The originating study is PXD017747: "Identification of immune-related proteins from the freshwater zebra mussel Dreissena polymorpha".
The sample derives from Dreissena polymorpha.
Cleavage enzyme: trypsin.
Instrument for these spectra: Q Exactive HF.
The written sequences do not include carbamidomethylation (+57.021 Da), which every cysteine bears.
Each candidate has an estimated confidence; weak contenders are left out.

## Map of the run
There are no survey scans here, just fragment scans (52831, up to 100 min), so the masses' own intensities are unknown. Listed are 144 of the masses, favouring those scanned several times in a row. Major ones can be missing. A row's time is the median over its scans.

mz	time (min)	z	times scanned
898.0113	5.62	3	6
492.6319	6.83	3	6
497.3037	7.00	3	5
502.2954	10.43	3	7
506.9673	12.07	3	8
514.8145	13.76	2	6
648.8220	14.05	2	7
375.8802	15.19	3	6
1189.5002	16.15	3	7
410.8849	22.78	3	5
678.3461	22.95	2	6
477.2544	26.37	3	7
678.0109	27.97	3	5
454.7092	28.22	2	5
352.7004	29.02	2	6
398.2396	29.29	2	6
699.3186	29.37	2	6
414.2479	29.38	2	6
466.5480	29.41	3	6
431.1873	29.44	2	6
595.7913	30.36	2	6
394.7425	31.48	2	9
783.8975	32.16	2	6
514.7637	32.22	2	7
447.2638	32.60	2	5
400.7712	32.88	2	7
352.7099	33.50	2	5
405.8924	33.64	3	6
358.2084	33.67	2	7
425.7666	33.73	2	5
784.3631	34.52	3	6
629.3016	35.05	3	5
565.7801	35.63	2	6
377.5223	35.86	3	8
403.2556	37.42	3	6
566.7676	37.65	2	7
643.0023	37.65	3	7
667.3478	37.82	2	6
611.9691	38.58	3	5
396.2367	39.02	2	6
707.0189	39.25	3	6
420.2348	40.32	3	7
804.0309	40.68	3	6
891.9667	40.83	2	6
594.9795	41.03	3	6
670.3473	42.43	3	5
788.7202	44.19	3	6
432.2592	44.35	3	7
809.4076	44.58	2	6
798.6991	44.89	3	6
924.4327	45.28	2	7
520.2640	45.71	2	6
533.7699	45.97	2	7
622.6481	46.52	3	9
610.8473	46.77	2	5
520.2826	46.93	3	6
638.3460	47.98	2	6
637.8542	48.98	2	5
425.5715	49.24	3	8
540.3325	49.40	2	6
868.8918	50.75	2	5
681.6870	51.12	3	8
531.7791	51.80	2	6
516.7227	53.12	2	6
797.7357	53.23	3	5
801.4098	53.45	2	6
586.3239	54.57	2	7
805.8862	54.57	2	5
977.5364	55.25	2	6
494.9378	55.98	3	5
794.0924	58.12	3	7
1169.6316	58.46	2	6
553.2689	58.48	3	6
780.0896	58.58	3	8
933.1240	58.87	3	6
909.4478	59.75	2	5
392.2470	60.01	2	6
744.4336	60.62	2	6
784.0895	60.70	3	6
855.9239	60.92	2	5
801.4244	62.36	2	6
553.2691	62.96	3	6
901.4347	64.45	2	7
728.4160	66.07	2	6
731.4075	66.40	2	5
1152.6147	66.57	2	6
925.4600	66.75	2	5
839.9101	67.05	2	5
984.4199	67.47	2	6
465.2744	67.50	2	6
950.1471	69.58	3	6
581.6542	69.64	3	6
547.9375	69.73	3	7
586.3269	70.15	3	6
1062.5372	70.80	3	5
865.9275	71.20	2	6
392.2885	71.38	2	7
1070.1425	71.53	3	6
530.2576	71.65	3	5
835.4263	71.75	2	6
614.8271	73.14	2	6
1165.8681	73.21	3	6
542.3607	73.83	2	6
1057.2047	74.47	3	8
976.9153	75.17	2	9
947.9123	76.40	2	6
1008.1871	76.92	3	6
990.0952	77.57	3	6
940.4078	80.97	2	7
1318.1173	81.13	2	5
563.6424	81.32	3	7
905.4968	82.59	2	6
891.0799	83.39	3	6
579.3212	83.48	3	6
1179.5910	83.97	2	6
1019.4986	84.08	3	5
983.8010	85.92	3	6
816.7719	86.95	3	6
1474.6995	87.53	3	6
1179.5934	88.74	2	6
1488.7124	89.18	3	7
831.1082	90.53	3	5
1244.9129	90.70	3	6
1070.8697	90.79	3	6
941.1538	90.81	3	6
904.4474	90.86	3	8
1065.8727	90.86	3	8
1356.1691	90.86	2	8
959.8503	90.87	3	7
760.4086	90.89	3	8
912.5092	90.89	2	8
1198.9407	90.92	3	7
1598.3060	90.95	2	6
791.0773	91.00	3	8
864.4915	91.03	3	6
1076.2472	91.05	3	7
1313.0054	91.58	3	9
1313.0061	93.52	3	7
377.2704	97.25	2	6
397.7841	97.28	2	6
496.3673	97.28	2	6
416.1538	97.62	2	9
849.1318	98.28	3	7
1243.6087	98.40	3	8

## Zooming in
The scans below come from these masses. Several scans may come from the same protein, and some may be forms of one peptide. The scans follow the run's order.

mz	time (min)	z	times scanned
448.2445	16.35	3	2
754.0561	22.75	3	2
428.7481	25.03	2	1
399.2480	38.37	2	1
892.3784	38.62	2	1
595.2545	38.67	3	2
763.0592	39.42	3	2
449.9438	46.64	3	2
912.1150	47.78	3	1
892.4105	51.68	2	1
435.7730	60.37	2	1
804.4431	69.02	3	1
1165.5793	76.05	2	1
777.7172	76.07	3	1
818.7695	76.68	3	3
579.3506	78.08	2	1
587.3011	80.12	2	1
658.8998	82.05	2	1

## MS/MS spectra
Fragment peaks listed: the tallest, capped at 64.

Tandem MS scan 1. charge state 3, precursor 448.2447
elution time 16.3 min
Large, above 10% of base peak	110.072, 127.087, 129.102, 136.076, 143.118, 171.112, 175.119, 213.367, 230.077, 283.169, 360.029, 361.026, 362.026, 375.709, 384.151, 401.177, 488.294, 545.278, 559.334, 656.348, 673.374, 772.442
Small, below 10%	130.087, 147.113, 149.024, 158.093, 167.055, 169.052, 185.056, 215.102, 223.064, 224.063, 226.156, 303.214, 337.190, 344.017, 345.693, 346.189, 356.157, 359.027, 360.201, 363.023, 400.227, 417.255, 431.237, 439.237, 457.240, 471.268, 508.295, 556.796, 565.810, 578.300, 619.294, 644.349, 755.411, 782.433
Peptide call: unassigned

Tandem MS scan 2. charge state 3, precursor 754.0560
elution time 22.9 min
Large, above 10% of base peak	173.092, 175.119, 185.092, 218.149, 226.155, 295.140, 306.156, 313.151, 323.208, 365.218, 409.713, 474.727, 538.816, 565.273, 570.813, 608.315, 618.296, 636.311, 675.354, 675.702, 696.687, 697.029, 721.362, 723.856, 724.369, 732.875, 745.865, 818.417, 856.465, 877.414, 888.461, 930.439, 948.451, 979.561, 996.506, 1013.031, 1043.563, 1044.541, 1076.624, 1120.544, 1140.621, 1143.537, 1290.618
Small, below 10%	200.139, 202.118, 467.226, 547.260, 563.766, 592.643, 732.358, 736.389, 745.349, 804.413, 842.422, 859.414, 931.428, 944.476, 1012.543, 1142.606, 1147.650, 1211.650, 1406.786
Peptide call: TAPSQPAHSTAAPPKPTGM(+15.99)GAIR
Conf.: probable
Protein: PDZ and LIM domain protein Zasp (DPMN_030916, A0A9D4RGT9)
Assignments: [(173.092, "b2"), (175.119, "y1"), (295.140, "int(PSQ-H2O)"), (306.156, "int(PAH)"), (313.151, "int(PSQ)"), (323.208, "int(PPK)"), (409.713, "y8^2"), (467.226, "b5-H2O"), (538.816, "y11-CH4SO^2"), (565.273, "int(PAHSTA)"), (570.813, "y11^2"), (618.296, "int(PSQPAH)"), (721.362, "y7"), (804.413, "y16^2"), (818.417, "y8"), (856.465, "y18-CH4SO^2"), (859.414, "b9-H2O"), (877.414, "b9"), (888.461, "y18^2"), (979.561, "y10-CH4SO"), (1043.563, "y10"), (1044.541, "y21^2"), (1076.624, "y11-CH4SO"), (1120.544, "b12"), (1140.621, "y11"), (1147.650, "y12-CH4SO"), (1211.650, "y12")]

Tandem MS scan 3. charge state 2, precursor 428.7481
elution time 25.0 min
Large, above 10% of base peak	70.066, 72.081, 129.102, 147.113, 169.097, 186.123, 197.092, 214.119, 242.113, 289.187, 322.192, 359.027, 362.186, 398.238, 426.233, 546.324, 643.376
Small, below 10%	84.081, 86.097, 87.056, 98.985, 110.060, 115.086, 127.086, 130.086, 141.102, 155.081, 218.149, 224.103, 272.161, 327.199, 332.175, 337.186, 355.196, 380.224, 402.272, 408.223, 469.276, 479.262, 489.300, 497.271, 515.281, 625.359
Peptide call: VNPGSLAAK
Conf.: confident
Protein: PDZ and LIM domain protein Zasp (DPMN_030916, A0A9D4RGT9)
Assignments: [(70.066, "Imm-P"), (72.081, "Imm-V"), (84.081, "Imm-K-NH3"), (86.097, "Imm-L/I"), (87.056, "Imm-N"), (127.086, "int(PG-CO)"), (129.102, "y1-H2O"), (130.086, "y1-NH3"), (147.113, "y1"), (155.081, "int(PG)"), (186.123, "a2"), (197.092, "b2-NH3"), (214.119, "b2"), (218.149, "y2"), (224.103, "int(PGS-H2O)"), (242.113, "int(PGS)"), (272.161, "y3-NH3"), (289.187, "y3"), (322.192, "y7^2"), (355.196, "int(PGSL)"), (402.272, "y4"), (426.233, "int(PGSLA)"), (489.300, "y5"), (497.271, "int(PGSLAA)"), (546.324, "y6"), (643.376, "y7")]

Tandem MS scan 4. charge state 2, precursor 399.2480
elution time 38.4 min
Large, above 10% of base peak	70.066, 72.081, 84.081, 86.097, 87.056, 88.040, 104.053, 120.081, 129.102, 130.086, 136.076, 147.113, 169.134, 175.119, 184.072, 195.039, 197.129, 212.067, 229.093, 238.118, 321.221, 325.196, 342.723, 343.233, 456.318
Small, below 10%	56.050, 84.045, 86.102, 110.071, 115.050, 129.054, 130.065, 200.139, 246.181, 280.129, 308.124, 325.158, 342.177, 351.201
Peptide call: NNILPVK
Conf.: confident
Protein: TLDc domain-containing protein (DPMN_098835, A0A9D4LDT8)
Assignments: [(70.066, "Imm-P"), (72.081, "Imm-V"), (84.081, "Imm-K-NH3"), (86.097, "Imm-L/I"), (87.056, "a1"), (129.102, "y1-H2O"), (130.086, "y1-NH3"), (147.113, "y1"), (169.134, "int(PV-CO)"), (197.129, "int(PV)"), (212.067, "b2-NH3"), (229.093, "b2"), (246.181, "y2"), (342.177, "b3"), (343.233, "y3"), (456.318, "y4")]

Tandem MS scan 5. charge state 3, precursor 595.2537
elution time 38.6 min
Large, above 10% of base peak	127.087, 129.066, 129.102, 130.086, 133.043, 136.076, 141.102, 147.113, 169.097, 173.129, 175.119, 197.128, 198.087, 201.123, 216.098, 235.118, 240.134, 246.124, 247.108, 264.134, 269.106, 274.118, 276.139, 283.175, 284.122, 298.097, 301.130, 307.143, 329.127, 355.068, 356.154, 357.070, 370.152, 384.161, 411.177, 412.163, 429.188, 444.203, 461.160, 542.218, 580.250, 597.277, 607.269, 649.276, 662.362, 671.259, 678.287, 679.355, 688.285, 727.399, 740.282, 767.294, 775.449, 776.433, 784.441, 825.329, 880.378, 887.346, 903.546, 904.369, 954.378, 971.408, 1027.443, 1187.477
Peptide call: QYHPACFLCYHCK
Conf.: confident
Protein: PDZ and LIM domain protein Zasp (DPMN_030916, A0A9D4RGT9)
Assignments: [(129.102, "y1-H2O"), (130.086, "y1-NH3"), (133.043, "Imm-C(cam)"), (136.076, "Imm-Y"), (147.113, "y1"), (264.134, "a2"), (274.118, "b2-H2O"), (307.143, "y2"), (329.127, "int(PAC)"), (370.152, "b6-H2O^2"), (411.177, "b3-H2O"), (412.163, "b3-NH3"), (429.188, "b3"), (444.203, "y3"), (461.160, "int(CYH)"), (580.250, "b5-NH3"), (597.277, "b5"), (607.269, "y4"), (678.287, "y10^2"), (740.282, "b6-NH3"), (767.294, "y5"), (880.378, "y6"), (887.346, "b7-NH3"), (904.369, "b7"), (1027.443, "y7"), (1187.477, "y8")]

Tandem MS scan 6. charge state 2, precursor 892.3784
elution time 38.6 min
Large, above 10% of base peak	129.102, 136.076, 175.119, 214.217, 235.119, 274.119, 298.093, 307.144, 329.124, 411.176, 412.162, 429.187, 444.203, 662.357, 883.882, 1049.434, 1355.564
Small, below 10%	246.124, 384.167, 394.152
Same neutral mass as scan 5, in a different charge state and at about the same time. Recurring here: that scan's b3, y2 and y3.
Peptide call: QYHPACFLCYHCK
Conf.: probable
Protein: PDZ and LIM domain protein Zasp (DPMN_030916, A0A9D4RGT9)
Assignments: [(129.102, "y1-H2O"), (136.076, "Imm-Y"), (235.119, "int(HP)"), (274.119, "b2-H2O"), (307.144, "y2"), (411.176, "b3-H2O"), (412.162, "b3-NH3"), (429.187, "b3"), (444.203, "y3"), (883.882, "prec-NH3^2"), (1355.564, "y10")]

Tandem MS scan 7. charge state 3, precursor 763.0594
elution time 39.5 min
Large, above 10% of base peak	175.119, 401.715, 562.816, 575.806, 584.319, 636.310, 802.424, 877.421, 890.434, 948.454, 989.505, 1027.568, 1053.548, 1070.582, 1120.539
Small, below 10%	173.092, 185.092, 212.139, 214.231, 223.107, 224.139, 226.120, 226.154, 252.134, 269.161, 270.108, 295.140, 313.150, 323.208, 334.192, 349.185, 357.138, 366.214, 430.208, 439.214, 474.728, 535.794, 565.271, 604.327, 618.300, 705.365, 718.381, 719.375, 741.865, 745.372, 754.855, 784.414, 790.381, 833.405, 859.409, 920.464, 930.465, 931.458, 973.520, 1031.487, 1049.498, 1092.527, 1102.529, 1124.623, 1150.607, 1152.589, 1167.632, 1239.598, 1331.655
Relative to scan 2, this peptide measures about 27.01 Da heavier. Recurring here: scan 2's b2, b9, b12 and y1. Shifted by that mass, divided by the ion's charge: scan 2's y10 to 1070.582, y11 to 1167.632, y11^2 to 584.319.
Peptide call: TAPSQPAHSTAAPPK(+43.01)PTGMGAIR
Conf.: probable
Protein: PDZ and LIM domain protein Zasp (DPMN_030916, A0A9D4RGT9)
Assignments: [(173.092, "b2"), (175.119, "y1"), (185.092, "int(PS)"), (226.120, "int(QP)"), (252.134, "b3-H2O"), (269.161, "int(PK(+43.01))"), (295.140, "int(PSQ-H2O)"), (313.150, "int(PSQ)"), (366.214, "int(PPK(+43.01))"), (401.715, "y8^2"), (430.208, "b9-H2O^2"), (439.214, "b9^2"), (535.794, "y10^2"), (565.271, "b6-NH3"), (575.806, "y11-NH3^2"), (584.319, "y11^2"), (604.327, "y6"), (618.300, "int(PSQPAH)"), (636.310, "b7-NH3"), (705.365, "y7"), (784.414, "y8-H2O"), (790.381, "b8"), (802.424, "y8"), (833.405, "b17-H2O^2"), (859.409, "b9-H2O"), (877.421, "b9"), (973.520, "y9"), (1031.487, "b11-H2O"), (1049.498, "b11"), (1053.548, "y10-NH3"), (1070.582, "y10"), (1102.529, "b12-H2O"), (1120.539, "b12"), (1150.607, "y11-NH3"), (1167.632, "y11")]

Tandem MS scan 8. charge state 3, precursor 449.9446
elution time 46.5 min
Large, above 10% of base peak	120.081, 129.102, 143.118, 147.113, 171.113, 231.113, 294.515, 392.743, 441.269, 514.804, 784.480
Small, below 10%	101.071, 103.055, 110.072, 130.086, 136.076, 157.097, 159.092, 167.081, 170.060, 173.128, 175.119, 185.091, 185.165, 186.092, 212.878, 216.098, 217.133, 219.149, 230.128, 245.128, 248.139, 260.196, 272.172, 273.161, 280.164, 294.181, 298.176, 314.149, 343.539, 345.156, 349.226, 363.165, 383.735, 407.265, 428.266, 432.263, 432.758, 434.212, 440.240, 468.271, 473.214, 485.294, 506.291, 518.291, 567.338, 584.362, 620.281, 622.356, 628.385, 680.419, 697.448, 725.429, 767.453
Peptide call: unassigned

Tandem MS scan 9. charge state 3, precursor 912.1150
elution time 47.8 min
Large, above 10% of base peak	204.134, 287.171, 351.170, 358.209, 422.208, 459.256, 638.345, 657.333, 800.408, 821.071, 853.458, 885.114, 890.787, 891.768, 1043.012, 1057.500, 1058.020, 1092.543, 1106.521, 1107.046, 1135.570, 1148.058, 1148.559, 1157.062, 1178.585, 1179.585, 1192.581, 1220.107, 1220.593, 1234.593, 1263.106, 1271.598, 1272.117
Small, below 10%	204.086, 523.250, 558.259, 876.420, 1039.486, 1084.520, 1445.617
Peptide call: TGDAGRVPVCASCGGPIRGPFVTAM(+15.99)GK
Conf.: probable
Protein: PDZ and LIM domain protein Zasp (DPMN_030916, A0A9D4RGT9)
Assignments: [(204.134, "y2"), (287.171, "y3-CH4SO"), (351.170, "y3"), (358.209, "y4-CH4SO"), (422.208, "y4"), (459.256, "y5-CH4SO"), (523.250, "y5"), (558.259, "b6"), (657.333, "b7"), (853.458, "b9"), (1039.486, "y20^2"), (1084.520, "b11"), (1106.521, "b22^2"), (1148.058, "b23-H2O^2"), (1148.559, "b23-NH3^2"), (1157.062, "b23^2"), (1192.581, "b24^2"), (1445.617, "b15")]

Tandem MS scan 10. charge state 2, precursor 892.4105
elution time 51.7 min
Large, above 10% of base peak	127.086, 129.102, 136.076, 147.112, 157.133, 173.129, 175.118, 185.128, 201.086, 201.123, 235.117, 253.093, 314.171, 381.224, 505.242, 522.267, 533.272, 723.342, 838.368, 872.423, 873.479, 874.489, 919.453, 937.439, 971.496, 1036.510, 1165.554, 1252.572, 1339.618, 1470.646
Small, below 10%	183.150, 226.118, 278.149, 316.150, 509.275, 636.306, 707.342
Peptide call: IAEMSSEVVDSNPYSR
Conf.: confident
Protein: Ubiquitin-like modifier-activating enzyme 5 (DPMN_185405, A0A9D4DKB6)
Assignments: [(136.076, "Imm-Y"), (157.133, "a2"), (175.118, "y1"), (185.128, "b2"), (201.086, "int(AE)"), (314.171, "b3"), (316.150, "int(SEV)"), (505.242, "y4-NH3"), (522.267, "y4"), (636.306, "y5"), (723.342, "y6"), (838.368, "y7"), (937.439, "y8"), (1036.510, "y9"), (1165.554, "y10"), (1252.572, "y11"), (1339.618, "y12"), (1470.646, "y13")]

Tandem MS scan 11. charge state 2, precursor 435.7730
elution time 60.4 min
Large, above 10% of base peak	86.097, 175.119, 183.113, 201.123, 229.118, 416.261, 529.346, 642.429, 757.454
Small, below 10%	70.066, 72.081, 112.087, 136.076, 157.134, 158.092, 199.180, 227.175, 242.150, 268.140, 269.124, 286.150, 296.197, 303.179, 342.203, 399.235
Peptide call: LDLLLQR
Conf.: confident
Protein: PDZ and LIM domain protein Zasp (DPMN_030916, A0A9D4RGT9)
Assignments: [(86.097, "Imm-L/I"), (112.087, "Imm-R-NH3"), (158.092, "y1-NH3"), (175.119, "y1"), (199.180, "int(LL-CO)"), (201.123, "a2"), (227.175, "int(LL)"), (229.118, "b2"), (242.150, "int(LQ)"), (286.150, "y2-NH3"), (303.179, "y2"), (342.203, "b3"), (399.235, "y3-NH3"), (416.261, "y3"), (529.346, "y4"), (642.429, "y5"), (757.454, "y6")]

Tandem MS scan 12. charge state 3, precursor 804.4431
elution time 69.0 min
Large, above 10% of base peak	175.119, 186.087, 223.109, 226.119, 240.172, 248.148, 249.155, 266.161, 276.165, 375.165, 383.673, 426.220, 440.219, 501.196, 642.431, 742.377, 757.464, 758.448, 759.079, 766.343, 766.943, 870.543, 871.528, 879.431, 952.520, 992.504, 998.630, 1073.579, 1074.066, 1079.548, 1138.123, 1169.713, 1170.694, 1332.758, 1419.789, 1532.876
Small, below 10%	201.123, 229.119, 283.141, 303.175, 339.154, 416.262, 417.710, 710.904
Relative to scan 11, the neutral mass is about 1540.78 Da heavier. Recurring here: that scan's y1, y2, y3, y5 and y6.
Peptide call: HKDAQDAIISYGNKLDLLLQR
Conf.: confident
Protein: PDZ and LIM domain protein Zasp (DPMN_030916, A0A9D4RGT9)
Assignments: [(175.119, "y1"), (201.123, "int(IS)"), (229.119, "int(LD)"), (248.148, "b2-H2O"), (266.161, "b2"), (303.175, "y2"), (339.154, "b6-H2O^2"), (375.165, "b7-NH3^2"), (383.673, "b7^2"), (416.262, "y3"), (440.219, "b8^2"), (642.431, "y5"), (757.464, "y6"), (766.343, "b7"), (766.943, "y13^2"), (870.543, "y7"), (879.431, "b8"), (992.504, "b9"), (998.630, "y8"), (1073.579, "y19^2"), (1079.548, "b10"), (1169.713, "y10"), (1332.758, "y11"), (1419.789, "y12"), (1532.876, "y13")]

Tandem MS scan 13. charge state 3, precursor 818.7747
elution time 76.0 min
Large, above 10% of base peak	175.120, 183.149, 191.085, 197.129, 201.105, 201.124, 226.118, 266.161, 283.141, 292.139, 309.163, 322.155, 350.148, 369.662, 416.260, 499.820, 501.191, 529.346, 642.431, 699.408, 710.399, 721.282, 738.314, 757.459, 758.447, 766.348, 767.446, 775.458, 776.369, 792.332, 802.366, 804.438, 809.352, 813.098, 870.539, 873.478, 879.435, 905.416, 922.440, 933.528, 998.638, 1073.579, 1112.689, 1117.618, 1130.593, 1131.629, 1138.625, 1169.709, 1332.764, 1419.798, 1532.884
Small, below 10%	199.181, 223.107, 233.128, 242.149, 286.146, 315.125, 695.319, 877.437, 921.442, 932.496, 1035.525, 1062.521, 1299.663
Against scan 12, the neutral mass is about 42.99 Da heavier. Shared peaks include scan 12's y6, y7, y8, y10, y11, y12, y13 and y19^2. Moved by the same mass: scan 12's b2 to 309.163, b7 to 809.352, b8 to 922.440.
Peptide call: HK(+43.01)DAQDAIISYGNKLDLLLQR
Conf.: probable
Protein: PDZ and LIM domain protein Zasp (DPMN_030916, A0A9D4RGT9)
Assignments: [(175.120, "y1"), (201.124, "int(IS)"), (242.149, "int(LQ)"), (292.139, "b2-NH3"), (309.163, "b2"), (369.662, "b6^2"), (416.260, "y3"), (499.820, "y8^2"), (529.346, "y4"), (642.431, "y5"), (710.399, "y12^2"), (721.282, "b6-NH3"), (738.314, "b6"), (757.459, "y6"), (792.332, "b7-NH3"), (809.352, "b7"), (813.098, "prec-NH3^3"), (870.539, "y7"), (905.416, "b8-NH3"), (922.440, "b8"), (998.638, "y8"), (1035.525, "b9"), (1073.579, "y19^2"), (1112.689, "y9"), (1169.709, "y10"), (1332.764, "y11"), (1419.798, "y12"), (1532.884, "y13")]

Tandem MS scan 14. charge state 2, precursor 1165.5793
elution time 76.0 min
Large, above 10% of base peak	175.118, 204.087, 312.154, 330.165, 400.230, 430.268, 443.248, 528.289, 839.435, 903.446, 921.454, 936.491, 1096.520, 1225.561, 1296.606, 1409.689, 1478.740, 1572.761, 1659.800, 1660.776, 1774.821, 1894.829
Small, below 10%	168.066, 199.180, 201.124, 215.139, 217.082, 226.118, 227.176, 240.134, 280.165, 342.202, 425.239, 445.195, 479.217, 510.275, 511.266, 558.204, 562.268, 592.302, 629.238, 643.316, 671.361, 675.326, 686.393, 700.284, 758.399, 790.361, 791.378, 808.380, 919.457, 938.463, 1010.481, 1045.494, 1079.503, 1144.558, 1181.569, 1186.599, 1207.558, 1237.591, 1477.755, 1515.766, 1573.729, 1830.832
Peptide call: LLDTLDSYIAECPPVDQPQR
Conf.: probable
Protein: Serine/threonine-protein phosphatase 2A activator (DPMN_151399, A0A9D4J7A0)
Assignments: [(175.118, "y1"), (199.180, "a2"), (215.139, "int(TL)"), (217.082, "int(DT)"), (226.118, "int(QP)"), (227.176, "b2"), (312.154, "int(PVD)"), (330.165, "int(LDT)"), (342.202, "b3"), (400.230, "y3"), (425.239, "b4-H2O"), (443.248, "b4"), (445.195, "int(DTLD)"), (479.217, "int(LDSY)"), (510.275, "y4-H2O"), (511.266, "y4-NH3"), (528.289, "y4"), (643.316, "y5"), (671.361, "b6"), (758.399, "b7"), (839.435, "y7"), (903.446, "b8-H2O"), (919.457, "y8-NH3"), (921.454, "b8"), (936.491, "y8"), (1079.503, "y9-NH3"), (1096.520, "y9"), (1207.558, "y10-H2O"), (1225.561, "y10"), (1296.606, "y11"), (1409.689, "y12"), (1572.761, "y13"), (1659.800, "y14"), (1774.821, "y15")]

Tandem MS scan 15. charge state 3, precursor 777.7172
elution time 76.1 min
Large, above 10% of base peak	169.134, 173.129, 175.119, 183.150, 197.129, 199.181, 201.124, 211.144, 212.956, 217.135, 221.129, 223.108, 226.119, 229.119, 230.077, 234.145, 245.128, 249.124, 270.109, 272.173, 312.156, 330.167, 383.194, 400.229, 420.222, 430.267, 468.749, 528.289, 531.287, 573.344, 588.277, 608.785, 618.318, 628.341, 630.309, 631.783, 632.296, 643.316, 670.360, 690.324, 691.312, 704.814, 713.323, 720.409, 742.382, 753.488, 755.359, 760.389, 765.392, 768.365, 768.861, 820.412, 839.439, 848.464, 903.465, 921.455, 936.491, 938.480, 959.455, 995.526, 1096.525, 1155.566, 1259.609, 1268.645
Peptide call: LLDTLDSYIAECPPVDQPQR with an M+1 precursor
Conf.: probable
Protein: Serine/threonine-protein phosphatase 2A activator (DPMN_151399, A0A9D4J7A0)
Assignments: [(175.119, "y1"), (199.181, "a2"), (312.156, "int(PVD)"), (330.167, "int(LDT)"), (400.229, "y3"), (420.222, "y7^2"), (468.749, "y8^2"), (528.289, "y4"), (643.316, "y5"), (742.382, "y6"), (839.439, "y7"), (921.455, "b8"), (936.491, "y8"), (1096.525, "y9")]

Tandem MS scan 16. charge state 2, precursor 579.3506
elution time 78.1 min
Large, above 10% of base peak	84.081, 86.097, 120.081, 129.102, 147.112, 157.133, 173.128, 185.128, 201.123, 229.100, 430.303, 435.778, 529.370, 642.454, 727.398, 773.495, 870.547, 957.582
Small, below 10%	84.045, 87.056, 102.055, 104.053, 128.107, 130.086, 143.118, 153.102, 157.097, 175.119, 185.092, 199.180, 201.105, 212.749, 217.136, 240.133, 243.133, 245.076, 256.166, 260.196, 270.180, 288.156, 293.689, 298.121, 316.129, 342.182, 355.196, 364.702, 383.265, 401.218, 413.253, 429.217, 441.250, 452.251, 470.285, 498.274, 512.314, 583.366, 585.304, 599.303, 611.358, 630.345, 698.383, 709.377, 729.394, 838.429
Peptide call: SLSPMIVGLLK
Conf.: confident
Protein: Serine/threonine-protein phosphatase 2A activator (DPMN_151399, A0A9D4J7A0)
Assignments: [(84.081, "Imm-K-NH3"), (86.097, "Imm-L/I"), (104.053, "Imm-M"), (129.102, "y1-H2O"), (130.086, "y1-NH3"), (147.112, "y1"), (157.097, "int(VG)"), (173.128, "a2"), (185.092, "int(SP)"), (201.105, "int(PM-CO)"), (201.123, "b2"), (229.100, "int(PM)"), (260.196, "y2"), (270.180, "int(IVG)"), (288.156, "b3"), (298.121, "int(SPM-H2O)"), (316.129, "int(SPM)"), (342.182, "int(PMI)"), (383.265, "int(IVGL)"), (401.218, "int(MIVG)"), (429.217, "int(LSPM)"), (430.303, "y4"), (435.778, "y8^2"), (441.250, "int(PMIV)"), (470.285, "y9-H2O^2"), (498.274, "int(PMIVG)"), (529.370, "y5"), (611.358, "int(PMIVGL)"), (642.454, "y6"), (773.495, "y7"), (870.547, "y8"), (957.582, "y9")]

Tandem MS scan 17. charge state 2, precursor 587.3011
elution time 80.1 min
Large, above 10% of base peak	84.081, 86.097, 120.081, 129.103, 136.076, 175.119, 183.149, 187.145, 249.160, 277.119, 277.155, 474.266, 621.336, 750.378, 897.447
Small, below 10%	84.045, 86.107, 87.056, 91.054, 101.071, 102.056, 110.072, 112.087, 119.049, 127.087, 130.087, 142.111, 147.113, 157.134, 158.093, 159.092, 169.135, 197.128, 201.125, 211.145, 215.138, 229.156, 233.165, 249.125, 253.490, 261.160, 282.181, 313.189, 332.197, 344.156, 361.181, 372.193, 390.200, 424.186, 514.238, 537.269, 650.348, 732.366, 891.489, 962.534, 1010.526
Peptide call: YLFEFLADR
Conf.: confident
Protein: Interferon-related developmental regulator 1 (DPMN_120427, A0A9D4JQ51)
Assignments: [(84.045, "Imm-E-H2O"), (86.097, "Imm-L/I"), (102.056, "Imm-E"), (112.087, "Imm-R-NH3"), (120.081, "Imm-F"), (136.076, "Imm-Y"), (158.093, "y1-NH3"), (175.119, "y1"), (233.165, "int(LF-CO)"), (249.125, "int(FE-CO)"), (249.160, "a2"), (261.160, "int(LF)"), (277.119, "int(FE)"), (277.155, "b2"), (332.197, "int(FLA)"), (344.156, "y3-NH3"), (361.181, "y3"), (372.193, "int(LFE-H2O)"), (390.200, "int(LFE)"), (424.186, "int(FEF)"), (474.266, "y4"), (537.269, "int(LFEF)"), (621.336, "y5"), (732.366, "y6-H2O"), (750.378, "y6"), (897.447, "y7"), (1010.526, "y8")]

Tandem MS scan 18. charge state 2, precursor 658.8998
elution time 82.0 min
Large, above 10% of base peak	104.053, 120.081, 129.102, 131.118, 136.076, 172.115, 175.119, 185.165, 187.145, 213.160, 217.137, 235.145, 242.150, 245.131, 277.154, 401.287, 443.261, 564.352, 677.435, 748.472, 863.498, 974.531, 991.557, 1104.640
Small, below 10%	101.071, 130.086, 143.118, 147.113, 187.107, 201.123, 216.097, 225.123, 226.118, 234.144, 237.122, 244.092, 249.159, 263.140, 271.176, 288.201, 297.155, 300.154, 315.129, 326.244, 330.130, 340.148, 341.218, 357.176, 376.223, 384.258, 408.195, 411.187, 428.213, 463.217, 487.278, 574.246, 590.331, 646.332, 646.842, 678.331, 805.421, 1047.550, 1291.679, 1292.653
Peptide call: LVLQDALYLIR
Conf.: confident
Protein: BTB domain-containing protein (DPMN_001669, A0A9D4MK78)
Assignments: [(101.071, "Imm-Q"), (136.076, "Imm-Y"), (175.119, "y1"), (185.165, "a2"), (213.160, "b2"), (216.097, "int(QD-CO)"), (242.150, "int(LQ)"), (244.092, "int(QD)"), (249.159, "int(LY-CO)"), (271.176, "y2-NH3"), (277.154, "int(LY)"), (288.201, "y2"), (300.154, "int(DAL)"), (315.129, "int(QDA)"), (326.244, "b3"), (341.218, "int(VLQ)"), (357.176, "int(LQD)"), (384.258, "y3-NH3"), (401.287, "y3"), (428.213, "int(LQDA)"), (463.217, "int(DALY)"), (487.278, "y8-H2O^2"), (564.352, "y4"), (677.435, "y5"), (748.472, "y6"), (863.498, "y7"), (974.531, "y8-NH3"), (991.557, "y8"), (1104.640, "y9")]

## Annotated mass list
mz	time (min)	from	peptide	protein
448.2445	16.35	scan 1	unknown	-
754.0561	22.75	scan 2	TAPSQPAHSTAAPPKPTGM(+15.99)GAIR	PDZ and LIM domain protein Zasp (A0A9D4RGT9)
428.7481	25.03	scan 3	VNPGSLAAK	PDZ and LIM domain protein Zasp (A0A9D4RGT9)
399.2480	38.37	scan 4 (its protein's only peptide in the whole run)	NNILPVK	TLDc domain-containing protein (A0A9D4LDT8) (rests on one peptide)
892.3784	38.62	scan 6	QYHPACFLCYHCK	PDZ and LIM domain protein Zasp (A0A9D4RGT9)
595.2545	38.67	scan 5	QYHPACFLCYHCK	PDZ and LIM domain protein Zasp (A0A9D4RGT9)
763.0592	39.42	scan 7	TAPSQPAHSTAAPPK(+43.01)PTGMGAIR	PDZ and LIM domain protein Zasp (A0A9D4RGT9)
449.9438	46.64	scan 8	unknown	-
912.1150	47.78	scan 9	TGDAGRVPVCASCGGPIRGPFVTAM(+15.99)GK	PDZ and LIM domain protein Zasp (A0A9D4RGT9)
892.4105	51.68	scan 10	IAEMSSEVVDSNPYSR	Ubiquitin-like modifier-activating enzyme 5 (A0A9D4DKB6)
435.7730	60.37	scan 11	LDLLLQR	PDZ and LIM domain protein Zasp (A0A9D4RGT9)
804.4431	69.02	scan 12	HKDAQDAIISYGNKLDLLLQR	PDZ and LIM domain protein Zasp (A0A9D4RGT9)
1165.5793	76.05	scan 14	LLDTLDSYIAECPPVDQPQR	Serine/threonine-protein phosphatase 2A activator (A0A9D4J7A0)
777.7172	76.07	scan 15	LLDTLDSYIAECPPVDQPQR with an M+1 precursor	Serine/threonine-protein phosphatase 2A activator (A0A9D4J7A0)
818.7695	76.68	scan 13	HK(+43.01)DAQDAIISYGNKLDLLLQR	PDZ and LIM domain protein Zasp (A0A9D4RGT9)
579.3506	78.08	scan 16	SLSPMIVGLLK	Serine/threonine-protein phosphatase 2A activator (A0A9D4J7A0)
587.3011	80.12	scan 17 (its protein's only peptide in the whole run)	YLFEFLADR	Interferon-related developmental regulator 1 (A0A9D4JQ51) (rests on one peptide)
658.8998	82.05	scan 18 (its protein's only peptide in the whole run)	LVLQDALYLIR	BTB domain-containing protein (A0A9D4MK78) (rests on one peptide)

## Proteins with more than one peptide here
- Scans 2, 3, 5, 6, 7, 9, 11, 12 and 13: 6 peptides of PDZ and LIM domain protein Zasp (DPMN_030916, A0A9D4RGT9). These scans cover residues 1-9, 31-51, 253-275, 285-311 and 373-385 of its 468 residues.
- Scans 14, 15 and 16: 2 peptides of Serine/threonine-protein phosphatase 2A activator (DPMN_151399, A0A9D4J7A0). These scans cover residues 15-45 of its 267 residues.